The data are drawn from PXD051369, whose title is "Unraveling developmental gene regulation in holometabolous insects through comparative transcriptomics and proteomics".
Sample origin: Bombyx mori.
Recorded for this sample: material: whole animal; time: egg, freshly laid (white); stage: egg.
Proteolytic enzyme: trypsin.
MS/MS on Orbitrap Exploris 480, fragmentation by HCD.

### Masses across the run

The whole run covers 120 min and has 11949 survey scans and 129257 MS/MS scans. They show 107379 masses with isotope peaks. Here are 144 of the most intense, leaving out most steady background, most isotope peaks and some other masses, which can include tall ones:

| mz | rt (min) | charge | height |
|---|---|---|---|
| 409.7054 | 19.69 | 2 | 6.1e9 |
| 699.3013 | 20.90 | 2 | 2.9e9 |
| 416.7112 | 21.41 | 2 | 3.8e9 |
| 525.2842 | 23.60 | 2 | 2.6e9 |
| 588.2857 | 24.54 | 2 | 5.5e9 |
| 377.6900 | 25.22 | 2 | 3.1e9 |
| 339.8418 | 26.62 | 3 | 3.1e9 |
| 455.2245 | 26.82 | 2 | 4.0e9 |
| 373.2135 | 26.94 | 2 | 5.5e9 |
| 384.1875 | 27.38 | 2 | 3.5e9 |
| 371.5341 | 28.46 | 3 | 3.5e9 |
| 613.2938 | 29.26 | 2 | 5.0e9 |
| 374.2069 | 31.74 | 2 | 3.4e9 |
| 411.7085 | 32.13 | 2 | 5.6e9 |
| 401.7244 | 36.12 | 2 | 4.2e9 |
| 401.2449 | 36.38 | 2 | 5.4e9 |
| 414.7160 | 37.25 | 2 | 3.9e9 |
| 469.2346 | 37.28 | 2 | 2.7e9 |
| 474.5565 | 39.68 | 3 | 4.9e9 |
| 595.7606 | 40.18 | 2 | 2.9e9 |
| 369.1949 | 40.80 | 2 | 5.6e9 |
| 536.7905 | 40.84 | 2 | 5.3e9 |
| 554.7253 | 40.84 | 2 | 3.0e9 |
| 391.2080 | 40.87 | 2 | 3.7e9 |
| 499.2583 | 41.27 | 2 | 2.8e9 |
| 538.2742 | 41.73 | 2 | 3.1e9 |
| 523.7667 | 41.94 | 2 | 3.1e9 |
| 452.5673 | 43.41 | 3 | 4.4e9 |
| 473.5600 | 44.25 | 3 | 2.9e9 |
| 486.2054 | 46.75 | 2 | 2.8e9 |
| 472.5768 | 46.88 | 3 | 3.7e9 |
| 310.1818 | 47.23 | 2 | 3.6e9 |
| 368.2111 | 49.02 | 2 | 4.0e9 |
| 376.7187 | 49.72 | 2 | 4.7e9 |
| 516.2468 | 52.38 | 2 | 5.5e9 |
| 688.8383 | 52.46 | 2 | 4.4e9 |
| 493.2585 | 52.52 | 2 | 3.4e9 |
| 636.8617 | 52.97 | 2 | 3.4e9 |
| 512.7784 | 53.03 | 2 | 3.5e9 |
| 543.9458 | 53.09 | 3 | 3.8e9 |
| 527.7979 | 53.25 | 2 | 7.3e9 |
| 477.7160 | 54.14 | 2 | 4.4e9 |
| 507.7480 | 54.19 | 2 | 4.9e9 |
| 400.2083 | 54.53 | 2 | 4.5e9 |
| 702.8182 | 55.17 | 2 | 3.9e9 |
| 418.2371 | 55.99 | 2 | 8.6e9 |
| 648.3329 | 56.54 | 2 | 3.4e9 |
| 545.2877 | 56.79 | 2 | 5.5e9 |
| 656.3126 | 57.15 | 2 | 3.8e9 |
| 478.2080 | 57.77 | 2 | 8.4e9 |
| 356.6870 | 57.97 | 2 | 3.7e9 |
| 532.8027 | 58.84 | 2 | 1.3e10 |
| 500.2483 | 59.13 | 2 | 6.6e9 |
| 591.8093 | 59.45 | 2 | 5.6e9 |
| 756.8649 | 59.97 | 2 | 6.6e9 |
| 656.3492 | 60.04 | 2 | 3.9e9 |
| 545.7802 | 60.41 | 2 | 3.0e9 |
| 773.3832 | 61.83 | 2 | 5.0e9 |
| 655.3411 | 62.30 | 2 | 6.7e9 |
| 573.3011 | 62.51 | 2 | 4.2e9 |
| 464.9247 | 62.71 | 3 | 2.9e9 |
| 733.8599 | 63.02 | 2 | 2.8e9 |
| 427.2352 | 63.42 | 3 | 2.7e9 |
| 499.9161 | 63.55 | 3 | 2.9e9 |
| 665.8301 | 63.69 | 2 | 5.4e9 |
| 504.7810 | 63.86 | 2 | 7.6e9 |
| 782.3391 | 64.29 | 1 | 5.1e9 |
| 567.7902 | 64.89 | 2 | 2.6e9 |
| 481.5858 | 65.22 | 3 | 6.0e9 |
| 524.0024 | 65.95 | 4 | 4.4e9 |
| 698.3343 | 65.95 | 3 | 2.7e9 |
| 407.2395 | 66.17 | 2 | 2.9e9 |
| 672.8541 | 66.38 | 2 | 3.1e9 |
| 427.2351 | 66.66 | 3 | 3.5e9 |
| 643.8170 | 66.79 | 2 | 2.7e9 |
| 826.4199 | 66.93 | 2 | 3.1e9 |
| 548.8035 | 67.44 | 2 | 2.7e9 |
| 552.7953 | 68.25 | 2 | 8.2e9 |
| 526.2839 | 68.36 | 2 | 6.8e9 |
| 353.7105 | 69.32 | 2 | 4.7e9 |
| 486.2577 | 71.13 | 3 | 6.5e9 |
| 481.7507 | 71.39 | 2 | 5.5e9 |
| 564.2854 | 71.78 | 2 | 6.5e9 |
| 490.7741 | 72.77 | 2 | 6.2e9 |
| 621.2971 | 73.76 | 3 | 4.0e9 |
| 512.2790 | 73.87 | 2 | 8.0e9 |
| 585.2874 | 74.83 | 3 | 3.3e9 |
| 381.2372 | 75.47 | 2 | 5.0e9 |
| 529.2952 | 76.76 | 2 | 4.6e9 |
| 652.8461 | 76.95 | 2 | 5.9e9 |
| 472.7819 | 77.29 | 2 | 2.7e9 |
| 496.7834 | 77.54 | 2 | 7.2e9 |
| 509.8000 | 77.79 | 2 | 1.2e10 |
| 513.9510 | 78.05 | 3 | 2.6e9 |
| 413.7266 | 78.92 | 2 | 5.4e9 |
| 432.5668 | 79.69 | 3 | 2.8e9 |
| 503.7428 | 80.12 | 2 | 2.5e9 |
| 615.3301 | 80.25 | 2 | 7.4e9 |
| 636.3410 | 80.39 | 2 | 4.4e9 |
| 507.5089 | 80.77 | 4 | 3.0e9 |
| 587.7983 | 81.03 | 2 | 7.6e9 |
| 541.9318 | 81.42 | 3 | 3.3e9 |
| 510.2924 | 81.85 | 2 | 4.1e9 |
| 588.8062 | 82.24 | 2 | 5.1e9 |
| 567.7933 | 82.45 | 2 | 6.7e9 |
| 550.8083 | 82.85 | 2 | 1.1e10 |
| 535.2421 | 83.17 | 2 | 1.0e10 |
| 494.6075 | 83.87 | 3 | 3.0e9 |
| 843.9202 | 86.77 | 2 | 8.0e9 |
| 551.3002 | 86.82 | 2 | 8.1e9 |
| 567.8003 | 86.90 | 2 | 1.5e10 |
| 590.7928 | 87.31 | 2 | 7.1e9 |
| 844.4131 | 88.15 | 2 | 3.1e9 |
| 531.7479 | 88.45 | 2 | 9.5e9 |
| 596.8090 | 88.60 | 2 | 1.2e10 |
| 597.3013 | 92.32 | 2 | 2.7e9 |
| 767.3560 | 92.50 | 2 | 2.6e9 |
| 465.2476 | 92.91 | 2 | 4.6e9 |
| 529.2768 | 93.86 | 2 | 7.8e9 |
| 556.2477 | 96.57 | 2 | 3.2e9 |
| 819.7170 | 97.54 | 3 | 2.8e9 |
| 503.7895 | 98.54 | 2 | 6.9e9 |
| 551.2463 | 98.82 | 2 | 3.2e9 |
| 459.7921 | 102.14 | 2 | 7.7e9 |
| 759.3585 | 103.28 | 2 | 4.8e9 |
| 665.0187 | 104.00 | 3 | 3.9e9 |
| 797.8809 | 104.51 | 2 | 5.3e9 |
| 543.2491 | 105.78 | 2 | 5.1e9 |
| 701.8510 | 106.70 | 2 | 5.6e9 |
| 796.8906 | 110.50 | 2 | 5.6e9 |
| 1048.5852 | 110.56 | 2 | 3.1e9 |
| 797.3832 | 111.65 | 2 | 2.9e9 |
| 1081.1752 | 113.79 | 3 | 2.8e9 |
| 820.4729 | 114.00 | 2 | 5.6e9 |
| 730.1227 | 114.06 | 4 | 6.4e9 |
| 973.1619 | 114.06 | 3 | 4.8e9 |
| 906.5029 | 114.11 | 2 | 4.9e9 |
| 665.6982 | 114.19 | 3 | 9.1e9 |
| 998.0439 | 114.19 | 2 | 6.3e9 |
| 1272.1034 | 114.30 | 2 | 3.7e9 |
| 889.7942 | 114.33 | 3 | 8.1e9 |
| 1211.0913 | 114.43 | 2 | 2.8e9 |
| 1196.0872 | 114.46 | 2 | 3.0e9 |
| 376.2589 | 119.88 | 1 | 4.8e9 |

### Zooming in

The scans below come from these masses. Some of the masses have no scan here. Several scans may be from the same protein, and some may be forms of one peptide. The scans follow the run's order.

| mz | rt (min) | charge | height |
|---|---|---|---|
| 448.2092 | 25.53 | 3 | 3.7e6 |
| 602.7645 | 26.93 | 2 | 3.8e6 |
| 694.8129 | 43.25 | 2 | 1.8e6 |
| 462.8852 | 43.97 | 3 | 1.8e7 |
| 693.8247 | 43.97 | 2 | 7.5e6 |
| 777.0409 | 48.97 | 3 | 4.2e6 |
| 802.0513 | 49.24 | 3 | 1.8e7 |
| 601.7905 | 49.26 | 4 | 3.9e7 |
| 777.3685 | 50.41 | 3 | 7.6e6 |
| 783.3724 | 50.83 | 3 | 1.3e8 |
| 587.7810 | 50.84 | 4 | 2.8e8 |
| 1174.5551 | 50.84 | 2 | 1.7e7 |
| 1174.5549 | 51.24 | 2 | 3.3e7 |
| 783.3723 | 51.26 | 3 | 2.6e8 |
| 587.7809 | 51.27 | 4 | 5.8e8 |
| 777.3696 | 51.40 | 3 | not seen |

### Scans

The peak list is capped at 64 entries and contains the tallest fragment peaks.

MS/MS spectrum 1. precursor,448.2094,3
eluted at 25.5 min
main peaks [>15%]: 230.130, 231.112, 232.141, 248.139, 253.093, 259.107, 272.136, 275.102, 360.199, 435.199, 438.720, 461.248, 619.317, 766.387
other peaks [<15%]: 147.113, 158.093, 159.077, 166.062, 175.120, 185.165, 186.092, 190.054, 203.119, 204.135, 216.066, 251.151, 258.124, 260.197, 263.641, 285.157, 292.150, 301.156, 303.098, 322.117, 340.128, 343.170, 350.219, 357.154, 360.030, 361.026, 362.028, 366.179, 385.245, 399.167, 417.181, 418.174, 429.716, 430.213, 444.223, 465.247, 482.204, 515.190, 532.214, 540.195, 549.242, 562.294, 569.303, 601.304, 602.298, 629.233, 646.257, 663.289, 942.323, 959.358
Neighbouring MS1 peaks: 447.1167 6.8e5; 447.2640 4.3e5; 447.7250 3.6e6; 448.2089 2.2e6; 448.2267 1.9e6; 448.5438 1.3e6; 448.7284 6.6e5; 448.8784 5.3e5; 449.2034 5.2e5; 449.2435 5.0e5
Ions assigned: 175.120: y1 +R, 272.136: y2 +D(-18.01), 435.199: y3 +Y, 549.242: y4 +N, 663.289: y5 +N, 350.219: b3 +VIH, 465.247: b4 +D, 158.093: y1-NH3, 418.174: y3-NH3, 532.214: y4-NH3, 646.257: y5-NH3, 185.165: a2
Candidates:
#1 VIHDSQNNYD(-18.01)R	fairly high, 90%
Protein: Vitellogenin (VG, Q27309)

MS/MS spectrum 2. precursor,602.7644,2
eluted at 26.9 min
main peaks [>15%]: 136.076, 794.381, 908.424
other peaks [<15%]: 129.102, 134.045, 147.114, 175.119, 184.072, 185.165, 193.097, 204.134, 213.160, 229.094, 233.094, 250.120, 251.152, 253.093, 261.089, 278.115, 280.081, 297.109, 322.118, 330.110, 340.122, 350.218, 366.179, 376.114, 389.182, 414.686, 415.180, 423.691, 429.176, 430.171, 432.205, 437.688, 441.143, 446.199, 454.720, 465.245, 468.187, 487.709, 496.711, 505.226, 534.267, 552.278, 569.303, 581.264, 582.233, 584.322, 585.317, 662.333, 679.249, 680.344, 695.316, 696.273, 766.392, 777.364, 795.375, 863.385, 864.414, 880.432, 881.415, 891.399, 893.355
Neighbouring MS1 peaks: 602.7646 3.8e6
Compared with scan 1, the neutral mass is about 138.09 Da lighter. The peaks in common include scan 1's b3 and b4. Moved by the same mass: scan 1's y2 to 134.045 (y1 here), y3 to 297.109 (y2 here).
Ions assigned: 134.045: y1 +D, 297.109: y2 +Y, 213.160: b2 +VI, 350.218: b3 +H, 465.245: b4 +D, 552.278: b5 +S, 680.344: b6 +Q, 794.381: b7 +N, 908.424: b8 +N, 454.720: b8++, 534.267: b5-H2O, 662.333: b6-H2O, 389.182: b7-NH3++, 891.399: b8-NH3, 446.199: b8-NH3++, 185.165: a2, 880.432: a8, 229.094: internal NN, 250.120: internal NY-CO, 251.152: internal IH, 253.093: internal HD, 278.115: internal NY, 366.179: internal IHD, 468.187: internal HDSQ, 136.076: imm. Y
Candidates:
#1 VIHDSQNNYD	high, 99%
Protein: Vitellogenin (VG, Q27309)

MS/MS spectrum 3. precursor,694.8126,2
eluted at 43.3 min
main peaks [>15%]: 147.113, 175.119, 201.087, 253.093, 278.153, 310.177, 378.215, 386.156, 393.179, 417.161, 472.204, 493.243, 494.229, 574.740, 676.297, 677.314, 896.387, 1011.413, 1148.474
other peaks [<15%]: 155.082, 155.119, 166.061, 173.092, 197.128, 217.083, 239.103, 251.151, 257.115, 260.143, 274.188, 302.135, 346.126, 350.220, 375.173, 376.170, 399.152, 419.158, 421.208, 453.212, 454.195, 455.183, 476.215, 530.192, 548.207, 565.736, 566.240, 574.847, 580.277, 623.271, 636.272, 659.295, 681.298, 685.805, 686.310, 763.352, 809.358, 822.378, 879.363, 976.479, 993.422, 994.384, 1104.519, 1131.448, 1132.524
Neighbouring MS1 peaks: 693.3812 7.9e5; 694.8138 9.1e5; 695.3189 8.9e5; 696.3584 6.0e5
Ions assigned: 175.119: y1 +R, 453.212: y3 +YD, 681.298: y5 +NN, 809.358: y6 +Q, 896.387: y7 +S, 1011.413: y8 +D, 1148.474: y9 +H, 574.740: y9++, 378.215: b3 +(+27.99)-VIH, 493.243: b4 +D, 580.277: b5 +S, 822.378: b7 +QN, 879.363: y7-NH3, 994.384: y8-NH3, 1131.448: y9-NH3, 565.736: y9-H2O++, 350.220: a3, 685.805: precursor-H2O++, 686.310: precursor-NH3++
Candidates:
#1 (+27.99)-VIHDSQNNYDR	fairly high, 85%
Protein: Vitellogenin (VG, Q27309)

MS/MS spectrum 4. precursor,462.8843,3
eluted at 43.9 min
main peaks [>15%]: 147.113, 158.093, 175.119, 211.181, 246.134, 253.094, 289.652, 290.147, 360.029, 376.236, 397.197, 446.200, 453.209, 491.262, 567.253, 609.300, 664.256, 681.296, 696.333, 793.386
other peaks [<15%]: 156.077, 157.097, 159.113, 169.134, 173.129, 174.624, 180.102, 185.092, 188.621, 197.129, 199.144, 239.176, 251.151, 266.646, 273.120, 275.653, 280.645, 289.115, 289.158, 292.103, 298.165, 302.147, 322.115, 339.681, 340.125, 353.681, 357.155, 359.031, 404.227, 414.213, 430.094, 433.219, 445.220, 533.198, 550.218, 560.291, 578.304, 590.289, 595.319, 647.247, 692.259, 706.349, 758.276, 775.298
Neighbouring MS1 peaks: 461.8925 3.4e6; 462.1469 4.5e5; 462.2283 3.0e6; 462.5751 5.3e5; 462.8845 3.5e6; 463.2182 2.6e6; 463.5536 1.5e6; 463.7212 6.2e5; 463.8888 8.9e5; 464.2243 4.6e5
Relative to scan 3, this peptide measures about 1.98 Da lighter. Recurring here: scan 3's y1, y3 and y5. Moved by the same mass: that scan's b3 to 376.236, b4 to 491.262.
Ions assigned: 175.119: y1 +R, 290.147: y2 +D, 453.209: y3 +Y, 567.253: y4 +N, 681.296: y5 +N, 239.176: b2 +(+26.02)-VI, 376.236: b3 +H, 188.621: b3++, 491.262: b4 +D, 246.134: b4++, 289.652: b5++ +S, 706.349: b6 +Q, 353.681: b6++, 158.093: y1-NH3, 273.120: y2-NH3, 560.291: b5-H2O, 280.645: b5-H2O++, 211.181: a2, 251.151: internal IH, 253.094: internal HD, 322.115: internal HDS-H2O, 340.125: internal HDS, 357.155: internal QNN
Candidates:
#1 (+26.02)-VIHDSQNNYDR	fairly high, 85%
Protein: Vitellogenin (VG, Q27309)

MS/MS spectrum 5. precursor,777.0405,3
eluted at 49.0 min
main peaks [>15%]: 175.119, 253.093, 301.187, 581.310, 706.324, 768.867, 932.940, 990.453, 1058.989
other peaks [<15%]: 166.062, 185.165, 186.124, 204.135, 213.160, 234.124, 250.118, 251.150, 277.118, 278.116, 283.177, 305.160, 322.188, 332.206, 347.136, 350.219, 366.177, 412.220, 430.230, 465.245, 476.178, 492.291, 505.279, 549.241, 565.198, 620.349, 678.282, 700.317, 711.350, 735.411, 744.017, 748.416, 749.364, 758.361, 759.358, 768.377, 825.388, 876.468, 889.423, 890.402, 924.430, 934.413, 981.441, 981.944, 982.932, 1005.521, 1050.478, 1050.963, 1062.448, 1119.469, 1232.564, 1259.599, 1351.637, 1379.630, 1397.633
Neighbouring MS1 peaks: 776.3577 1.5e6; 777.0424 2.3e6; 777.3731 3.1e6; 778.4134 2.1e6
Compared with scan 1, the neutral mass is about 986.49 Da heavier. Shared peaks include that scan's b3, b4 and y1.
Ions assigned: 175.119: y1 +R, 322.188: y2 +F, 492.291: y4 +GL, 620.349: y5 +Q, 748.416: y6 +Q, 876.468: y7 +Q, 1005.521: y8 +E, 581.310: y9++ +R, 711.350: y11++ +YD(-18.01), 768.377: y12++ +N, 825.388: y13++ +N, 889.423: y14++ +Q, 932.940: y15++ +S, 990.453: y16++ +D, 1058.989: y17++ +H, 706.324: y17+++, 744.017: y18+++ +I, 213.160: b2 +VI, 350.219: b3 +H, 465.245: b4 +D, 305.160: y2-NH3, 430.230: y7-NH3++, 924.430: y15-NH3++, 981.441: y16-H2O++, 981.944: y16-NH3++, 1050.478: y17-NH3++, 332.206: b3-H2O, 185.165: a2, 250.118: internal NY-CO, 251.150: internal IH, 253.093: internal HD, 278.116: internal NY, 366.177: internal IHD
Candidates:
#1 VIHDSQNNYD(-18.01)REQQQGLFR	fairly high, 85%
Protein: Vitellogenin (VG, Q27309)

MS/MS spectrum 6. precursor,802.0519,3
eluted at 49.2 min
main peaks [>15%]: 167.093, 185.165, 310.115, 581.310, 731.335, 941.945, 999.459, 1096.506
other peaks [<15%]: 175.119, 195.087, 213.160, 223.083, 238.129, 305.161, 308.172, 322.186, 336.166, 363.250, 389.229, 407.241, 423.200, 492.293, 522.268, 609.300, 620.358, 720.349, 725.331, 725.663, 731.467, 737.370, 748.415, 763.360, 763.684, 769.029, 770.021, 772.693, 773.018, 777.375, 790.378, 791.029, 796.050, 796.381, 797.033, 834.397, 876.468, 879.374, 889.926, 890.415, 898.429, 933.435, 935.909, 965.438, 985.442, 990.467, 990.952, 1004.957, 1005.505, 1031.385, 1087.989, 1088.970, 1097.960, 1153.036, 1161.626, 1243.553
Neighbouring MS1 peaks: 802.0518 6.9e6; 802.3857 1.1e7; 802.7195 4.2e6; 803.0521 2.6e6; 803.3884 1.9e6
Compared with scan 5, this peptide measures about 75.03 Da heavier. Recurring here: that scan's y1, y2, y4, y5, y6, y7, y8 and y9++. Shifted by that mass, divided by the ion's charge: that scan's y17++ to 1096.506, y17+++ to 731.335, y18+++ to 769.029.
Ions assigned: 175.119: y1 +R, 322.186: y2 +F, 492.293: y4 +GL, 620.358: y5 +Q, 748.415: y6 +Q, 876.468: y7 +Q, 1005.505: y8 +E, 581.310: y9++ +R, 720.349: y11++ +YD, 777.375: y12++ +N, 834.397: y13++ +N, 898.429: y14++ +Q, 941.945: y15++ +S, 999.459: y16++ +D, 1096.506: y17++ +H(+57.02), 731.335: y17+++, 1153.036: y18++ +I, 769.029: y18+++, 213.160: b2 +VI, 407.241: b3 +H(+57.02), 522.268: b4 +D, 609.300: b5 +S, 965.438: b8 +QNN, 985.442: b16++, 305.161: y2-NH3, 933.435: y15-NH3++, 990.952: y16-NH3++, 1087.989: y17-NH3++, 389.229: b3-H2O, 185.165: a2, 796.050: precursor-H2O+++, 796.381: precursor-NH3+++, 308.172: internal IH(+57.02), 310.115: internal H(+57.02)D, 423.200: internal IH(+57.02)D
Candidates:
#1 VIH(+57.02)DSQNNYDREQQQGLFR	fairly high, 90%
Protein: Vitellogenin (VG, Q27309)

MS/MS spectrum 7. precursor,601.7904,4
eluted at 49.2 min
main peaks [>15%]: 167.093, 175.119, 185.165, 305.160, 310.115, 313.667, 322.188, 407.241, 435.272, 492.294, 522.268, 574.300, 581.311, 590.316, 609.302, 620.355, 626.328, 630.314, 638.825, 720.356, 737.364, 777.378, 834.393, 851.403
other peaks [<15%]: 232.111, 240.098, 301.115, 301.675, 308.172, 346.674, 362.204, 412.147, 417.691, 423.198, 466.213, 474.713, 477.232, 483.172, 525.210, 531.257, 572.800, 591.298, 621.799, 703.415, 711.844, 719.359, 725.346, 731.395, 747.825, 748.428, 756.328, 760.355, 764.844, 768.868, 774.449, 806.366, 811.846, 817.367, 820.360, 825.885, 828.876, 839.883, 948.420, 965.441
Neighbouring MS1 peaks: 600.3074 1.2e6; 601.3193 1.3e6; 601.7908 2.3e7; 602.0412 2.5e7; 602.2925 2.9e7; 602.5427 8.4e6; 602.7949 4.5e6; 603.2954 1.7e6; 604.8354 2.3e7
The same neutral mass as scan 6, at another charge and at about the same time. A modification may sit on another residue here, which would move the fragments between the two sites. The peaks in common include that scan's y1, y2, y4, y5, y9++, y11++, y12++ and y13++.
Ions assigned: 175.119: y1 +R, 322.188: y2 +F, 435.272: y3 +L, 492.294: y4 +G, 620.355: y5 +Q, 581.311: y9++, 638.825: y10++ +D, 720.356: y11++ +Y, 777.378: y12++ +N, 834.393: y13++ +N, 407.241: b3 +(+57.02)-VIH, 522.268: b4 +D, 609.302: b5 +S, 737.364: b6 +Q, 851.403: b7 +N, 965.441: b8 +N, 764.844: b12++, 828.876: b13++ +Q, 305.160: y2-NH3, 572.800: y9-NH3++, 630.314: y10-NH3++, 711.844: y11-NH3++, 768.868: y12-NH3++, 825.885: y13-NH3++, 417.691: b7-NH3++, 948.420: b8-NH3, 474.713: b8-NH3++, 756.328: b12-NH3++, 820.360: b13-NH3++
Candidates:
#1 (+57.02)-VIHDSQNNYDREQQQGLFR	low, 60%
#2 VIH(+57.02)DSQNNYDREQQQGLFR	very low, 15%
Protein: Vitellogenin (VG, Q27309), if the peptide is right

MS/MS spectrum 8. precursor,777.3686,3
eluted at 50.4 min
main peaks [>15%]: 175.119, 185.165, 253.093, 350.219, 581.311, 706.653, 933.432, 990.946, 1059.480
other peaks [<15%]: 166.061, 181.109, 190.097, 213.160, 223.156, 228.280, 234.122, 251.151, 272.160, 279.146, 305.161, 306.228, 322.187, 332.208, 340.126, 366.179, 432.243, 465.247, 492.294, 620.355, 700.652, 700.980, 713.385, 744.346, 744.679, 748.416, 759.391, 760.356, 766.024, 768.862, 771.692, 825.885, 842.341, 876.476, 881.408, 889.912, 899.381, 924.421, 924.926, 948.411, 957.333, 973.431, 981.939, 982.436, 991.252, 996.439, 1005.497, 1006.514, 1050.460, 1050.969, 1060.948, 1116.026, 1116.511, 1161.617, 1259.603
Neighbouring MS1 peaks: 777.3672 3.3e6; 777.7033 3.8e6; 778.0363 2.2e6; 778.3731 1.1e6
Relative to scan 6, the neutral mass is about 74.05 Da lighter. Shared peaks include scan 6's b2, y1, y2, y4, y5, y6, y7 and y9++. Moved by the same mass, divided by the ion's charge: scan 6's b16++ to 948.411, y17++ to 1059.480, y17+++ to 706.653, y18++ to 1116.026, y18+++ to 744.346.
Ions assigned: 175.119: y1 +R, 322.187: y2 +F, 492.294: y4 +GL, 620.355: y5 +Q, 748.416: y6 +Q, 876.476: y7 +Q, 1161.617: y9 +RE, 581.311: y9++, 768.862: y12++ +N(-17.03)YD, 825.885: y13++ +N, 889.912: y14++ +Q, 933.432: y15++ +S, 990.946: y16++ +D, 1059.480: y17++ +H, 706.653: y17+++, 1116.026: y18++ +I, 744.346: y18+++, 213.160: b2 +VI, 350.219: b3 +H, 465.247: b4 +D, 948.411: b16++, 305.161: y2-NH3, 1259.603: y10-NH3, 760.356: y12-NH3++, 881.408: y14-NH3++, 924.421: y15-H2O++, 924.926: y15-NH3++, 981.939: y16-H2O++, 982.436: y16-NH3++, 1050.460: y17-H2O++, 1050.969: y17-NH3++, 332.208: b3-H2O, 996.439: b17-NH3++, 185.165: a2, 771.692: precursor-NH3+++, 223.156: internal IH-CO, 251.151: internal IH, 253.093: internal HD, 340.126: internal HDS, 366.179: internal IHD, 744.679: y18+++ isotope
Candidates:
#1 VIHDSQNN(-17.03)YDREQQQGLFR	medium, 65%
#2 VIHDSQN(-17.03)NYDREQQQGLFR	very low, 5%
Protein: Vitellogenin (VG, Q27309), if the peptide is right

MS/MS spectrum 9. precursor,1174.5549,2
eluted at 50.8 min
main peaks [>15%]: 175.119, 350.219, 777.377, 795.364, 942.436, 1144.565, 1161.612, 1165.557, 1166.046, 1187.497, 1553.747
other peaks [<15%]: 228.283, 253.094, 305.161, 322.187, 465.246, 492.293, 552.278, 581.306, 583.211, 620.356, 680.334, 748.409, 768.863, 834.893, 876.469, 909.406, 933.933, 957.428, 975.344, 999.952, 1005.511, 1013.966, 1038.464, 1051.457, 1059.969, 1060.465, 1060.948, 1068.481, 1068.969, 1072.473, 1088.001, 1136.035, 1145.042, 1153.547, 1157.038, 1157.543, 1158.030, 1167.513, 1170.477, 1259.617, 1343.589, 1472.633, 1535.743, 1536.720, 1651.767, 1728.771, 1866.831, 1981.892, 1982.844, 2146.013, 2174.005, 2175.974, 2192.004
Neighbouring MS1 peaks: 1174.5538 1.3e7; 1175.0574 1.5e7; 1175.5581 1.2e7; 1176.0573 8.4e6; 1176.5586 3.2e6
Against scan 6, the neutral mass is about 56.04 Da lighter. Shared peaks include scan 6's y2, y4, y5, y6, y7, y8, y9++ and y12++. Moved by the same mass, divided by the ion's charge: that scan's b8 to 909.406, b16++ to 957.428, y17++ to 1068.481.
Ions assigned: 175.119: y1 +R, 322.187: y2 +F, 492.293: y4 +GL, 620.356: y5 +Q, 748.409: y6 +Q, 876.469: y7 +Q, 1005.511: y8 +E, 1161.612: y9 +R, 581.306: y9++, 1553.747: y12 +NYD, 777.377: y12++, 834.893: y13++ +N(+0.98), 942.436: y15++ +SQ, 999.952: y16++ +D, 1068.481: y17++ +H, 350.219: b3 +VIH, 465.246: b4 +D, 552.278: b5 +S, 680.334: b6 +Q, 795.364: b7 +N(+0.98), 909.406: b8 +N, 1072.473: b9 +Y, 1187.497: b10 +D, 1343.589: b11 +R, 1472.633: b12 +E, 1728.771: b14 +QQ, 957.428: b16++ +QG, 1013.966: b17++ +L, 2174.005: b18 +F, 305.161: y2-NH3, 1259.617: y10-NH3, 1535.743: y12-H2O, 1536.720: y12-NH3, 768.863: y12-NH3++, 1866.831: y15-NH3, 1059.969: y17-NH3++, 1170.477: b10-NH3, 1165.557: precursor-H2O++, 1166.046: precursor-NH3++, 253.094: internal HD, 1060.465: y17-NH3++ isotope
Candidates:
#1 VIHDSQN(+0.98)NYDREQQQGLFR	high, 99%
Protein: Vitellogenin (VG, Q27309)

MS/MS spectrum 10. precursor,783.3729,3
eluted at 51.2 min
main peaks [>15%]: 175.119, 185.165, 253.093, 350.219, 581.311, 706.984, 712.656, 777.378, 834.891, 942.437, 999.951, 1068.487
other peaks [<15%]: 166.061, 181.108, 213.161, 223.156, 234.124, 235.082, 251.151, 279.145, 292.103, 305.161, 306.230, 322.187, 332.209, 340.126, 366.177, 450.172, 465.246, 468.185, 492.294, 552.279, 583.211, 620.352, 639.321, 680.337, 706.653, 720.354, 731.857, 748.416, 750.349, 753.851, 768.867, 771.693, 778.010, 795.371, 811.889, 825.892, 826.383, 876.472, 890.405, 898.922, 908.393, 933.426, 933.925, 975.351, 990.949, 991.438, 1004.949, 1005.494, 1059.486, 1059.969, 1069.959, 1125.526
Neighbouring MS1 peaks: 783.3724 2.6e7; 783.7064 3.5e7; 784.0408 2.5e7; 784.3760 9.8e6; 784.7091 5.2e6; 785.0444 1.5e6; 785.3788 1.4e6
Same neutral mass as scan 9, in a different charge state and at about the same time. The peaks in common include that scan's y6, y7, y9++, y12++, y13++, y15++, y16++ and y17++.
Ions assigned: 175.119: y1 +R, 322.187: y2 +F, 492.294: y4 +GL, 620.352: y5 +Q, 748.416: y6 +Q, 876.472: y7 +Q, 581.311: y9++ +RE, 720.354: y11++ +YD, 777.378: y12++ +N, 834.891: y13++ +N(+0.98), 898.922: y14++ +Q, 942.437: y15++ +S, 999.951: y16++ +D, 1068.487: y17++ +H, 712.656: y17+++, 750.349: y18+++ +I, 213.161: b2 +VI, 350.219: b3 +H, 465.246: b4 +D, 552.279: b5 +S, 680.337: b6 +Q, 795.371: b7 +N(+0.98), 305.161: y2-NH3, 768.867: y12-NH3++, 825.892: y13-H2O++, 826.383: y13-NH3++, 890.405: y14-NH3++, 933.426: y15-H2O++, 933.925: y15-NH3++, 990.949: y16-H2O++, 991.438: y16-NH3++, 1059.969: y17-NH3++, 332.209: b3-H2O, 185.165: a2, 223.156: internal IH-CO, 251.151: internal IH, 253.093: internal HD, 340.126: internal HDS, 366.177: internal IHD, 468.185: internal HDSQ
Candidates:
#1 VIHDSQN(+0.98)NYDREQQQGLFR	high, 99%
Protein: Vitellogenin (VG, Q27309)

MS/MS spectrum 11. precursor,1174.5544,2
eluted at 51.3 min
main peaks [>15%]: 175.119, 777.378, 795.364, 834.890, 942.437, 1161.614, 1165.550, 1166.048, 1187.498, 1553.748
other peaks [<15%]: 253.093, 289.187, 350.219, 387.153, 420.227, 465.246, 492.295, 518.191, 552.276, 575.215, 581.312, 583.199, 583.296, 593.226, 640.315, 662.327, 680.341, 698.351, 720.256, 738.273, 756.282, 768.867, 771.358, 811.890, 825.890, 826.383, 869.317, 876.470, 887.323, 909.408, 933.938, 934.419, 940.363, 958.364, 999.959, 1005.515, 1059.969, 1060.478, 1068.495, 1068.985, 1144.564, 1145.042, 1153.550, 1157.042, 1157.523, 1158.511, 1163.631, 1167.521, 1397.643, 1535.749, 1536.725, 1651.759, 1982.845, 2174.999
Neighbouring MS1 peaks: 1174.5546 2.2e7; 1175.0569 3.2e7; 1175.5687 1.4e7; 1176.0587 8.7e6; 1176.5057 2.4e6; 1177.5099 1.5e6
Same precursor as scan 9. Recurring here: scan 9's y8, y9, y9++, y12, y12++, y13++, y15++ and y16++.
Ions assigned: 175.119: y1 +R, 492.295: y4 +GLF, 876.470: y7 +QQQ, 1005.515: y8 +E, 1161.614: y9 +R, 581.312: y9++, 1553.748: y12 +NYD, 777.378: y12++, 834.890: y13++ +N(+0.98), 942.437: y15++ +SQ, 999.959: y16++ +D, 350.219: b3 +VIH, 465.246: b4 +D, 552.276: b5 +S, 680.341: b6 +Q, 795.364: b7 +N(+0.98), 909.408: b8 +N, 1187.498: b10 +YD, 1535.749: y12-H2O, 1536.725: y12-NH3, 768.867: y12-NH3++, 1651.759: y13-NH3, 825.890: y13-H2O++, 826.383: y13-NH3++, 1059.969: y17-NH3++, 662.327: b6-H2O, 1165.550: precursor-H2O++, 1166.048: precursor-NH3++, 253.093: internal HD, 1060.478: y17-NH3++ isotope
Candidates:
#1 VIHDSQN(+0.98)NYDREQQQGLFR	high, 99%
Protein: Vitellogenin (VG, Q27309)

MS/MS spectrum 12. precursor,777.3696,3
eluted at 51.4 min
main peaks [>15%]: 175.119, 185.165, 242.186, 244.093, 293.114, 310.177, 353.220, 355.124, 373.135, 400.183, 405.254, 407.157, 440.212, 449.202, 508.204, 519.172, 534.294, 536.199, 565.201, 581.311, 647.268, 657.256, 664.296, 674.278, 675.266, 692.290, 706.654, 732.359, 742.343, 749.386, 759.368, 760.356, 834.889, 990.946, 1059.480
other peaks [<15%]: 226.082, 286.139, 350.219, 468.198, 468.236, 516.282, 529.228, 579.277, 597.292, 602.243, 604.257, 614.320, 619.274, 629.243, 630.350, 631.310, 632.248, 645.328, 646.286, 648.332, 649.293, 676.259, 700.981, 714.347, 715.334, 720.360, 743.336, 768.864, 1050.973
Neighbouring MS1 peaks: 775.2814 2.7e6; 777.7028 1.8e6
Ions assigned: 175.119: y1 +R, 581.311: y9++, 720.360: y11++ +YD, 768.864: y12++ +N(-17.03), 990.946: y16++, 1059.480: y17++ +H, 706.654: y17+++, 350.219: b3 +VIH, 760.356: y12-NH3++, 185.165: a2
Candidates:
#1 VIHDSQNN(-17.03)YDREQQQGLFR	very low, 30%
Protein: Vitellogenin (VG, Q27309), if the peptide is right

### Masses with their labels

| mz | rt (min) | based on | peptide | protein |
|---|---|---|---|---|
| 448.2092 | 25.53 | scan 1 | VIHDSQNNYD(-18.01)R | VG |
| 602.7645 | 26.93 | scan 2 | VIHDSQNNYD | VG |
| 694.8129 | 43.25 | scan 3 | (+27.99)-VIHDSQNNYDR | VG |
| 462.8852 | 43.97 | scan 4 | (+26.02)-VIHDSQNNYDR | VG |
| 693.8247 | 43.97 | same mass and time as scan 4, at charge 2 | (+26.02)-VIHDSQNNYDR | VG |
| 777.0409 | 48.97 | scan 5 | VIHDSQNNYD(-18.01)REQQQGLFR | VG |
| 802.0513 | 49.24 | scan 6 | VIH(+57.02)DSQNNYDREQQQGLFR | VG |
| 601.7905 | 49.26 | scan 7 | (+57.02)-VIHDSQNNYDREQQQGLFR (uncertain) | VG, if the peptide is right |
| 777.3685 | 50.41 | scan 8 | VIHDSQNN(-17.03)YDREQQQGLFR (uncertain) | VG, if the peptide is right |
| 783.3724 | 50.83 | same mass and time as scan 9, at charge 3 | VIHDSQN(+0.98)NYDREQQQGLFR | VG |
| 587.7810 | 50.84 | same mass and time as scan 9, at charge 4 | VIHDSQN(+0.98)NYDREQQQGLFR | VG |
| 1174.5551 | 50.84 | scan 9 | VIHDSQN(+0.98)NYDREQQQGLFR | VG |
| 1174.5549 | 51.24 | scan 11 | VIHDSQN(+0.98)NYDREQQQGLFR | VG |
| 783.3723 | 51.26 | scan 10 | VIHDSQN(+0.98)NYDREQQQGLFR | VG |
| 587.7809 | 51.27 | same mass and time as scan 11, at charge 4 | VIHDSQN(+0.98)NYDREQQQGLFR | VG |
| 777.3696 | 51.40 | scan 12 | VIHDSQNN(-17.03)YDREQQQGLFR (only a guess) | VG, if the peptide is right |

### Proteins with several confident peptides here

- Scans 1, 2, 3, 4, 5, 6, 9, 10 and 11: 3 peptides of Vitellogenin (VG, Q27309). These scans cover residues 156-174 of its 1782 residues. Scans 7, 8 and 12 may belong here too.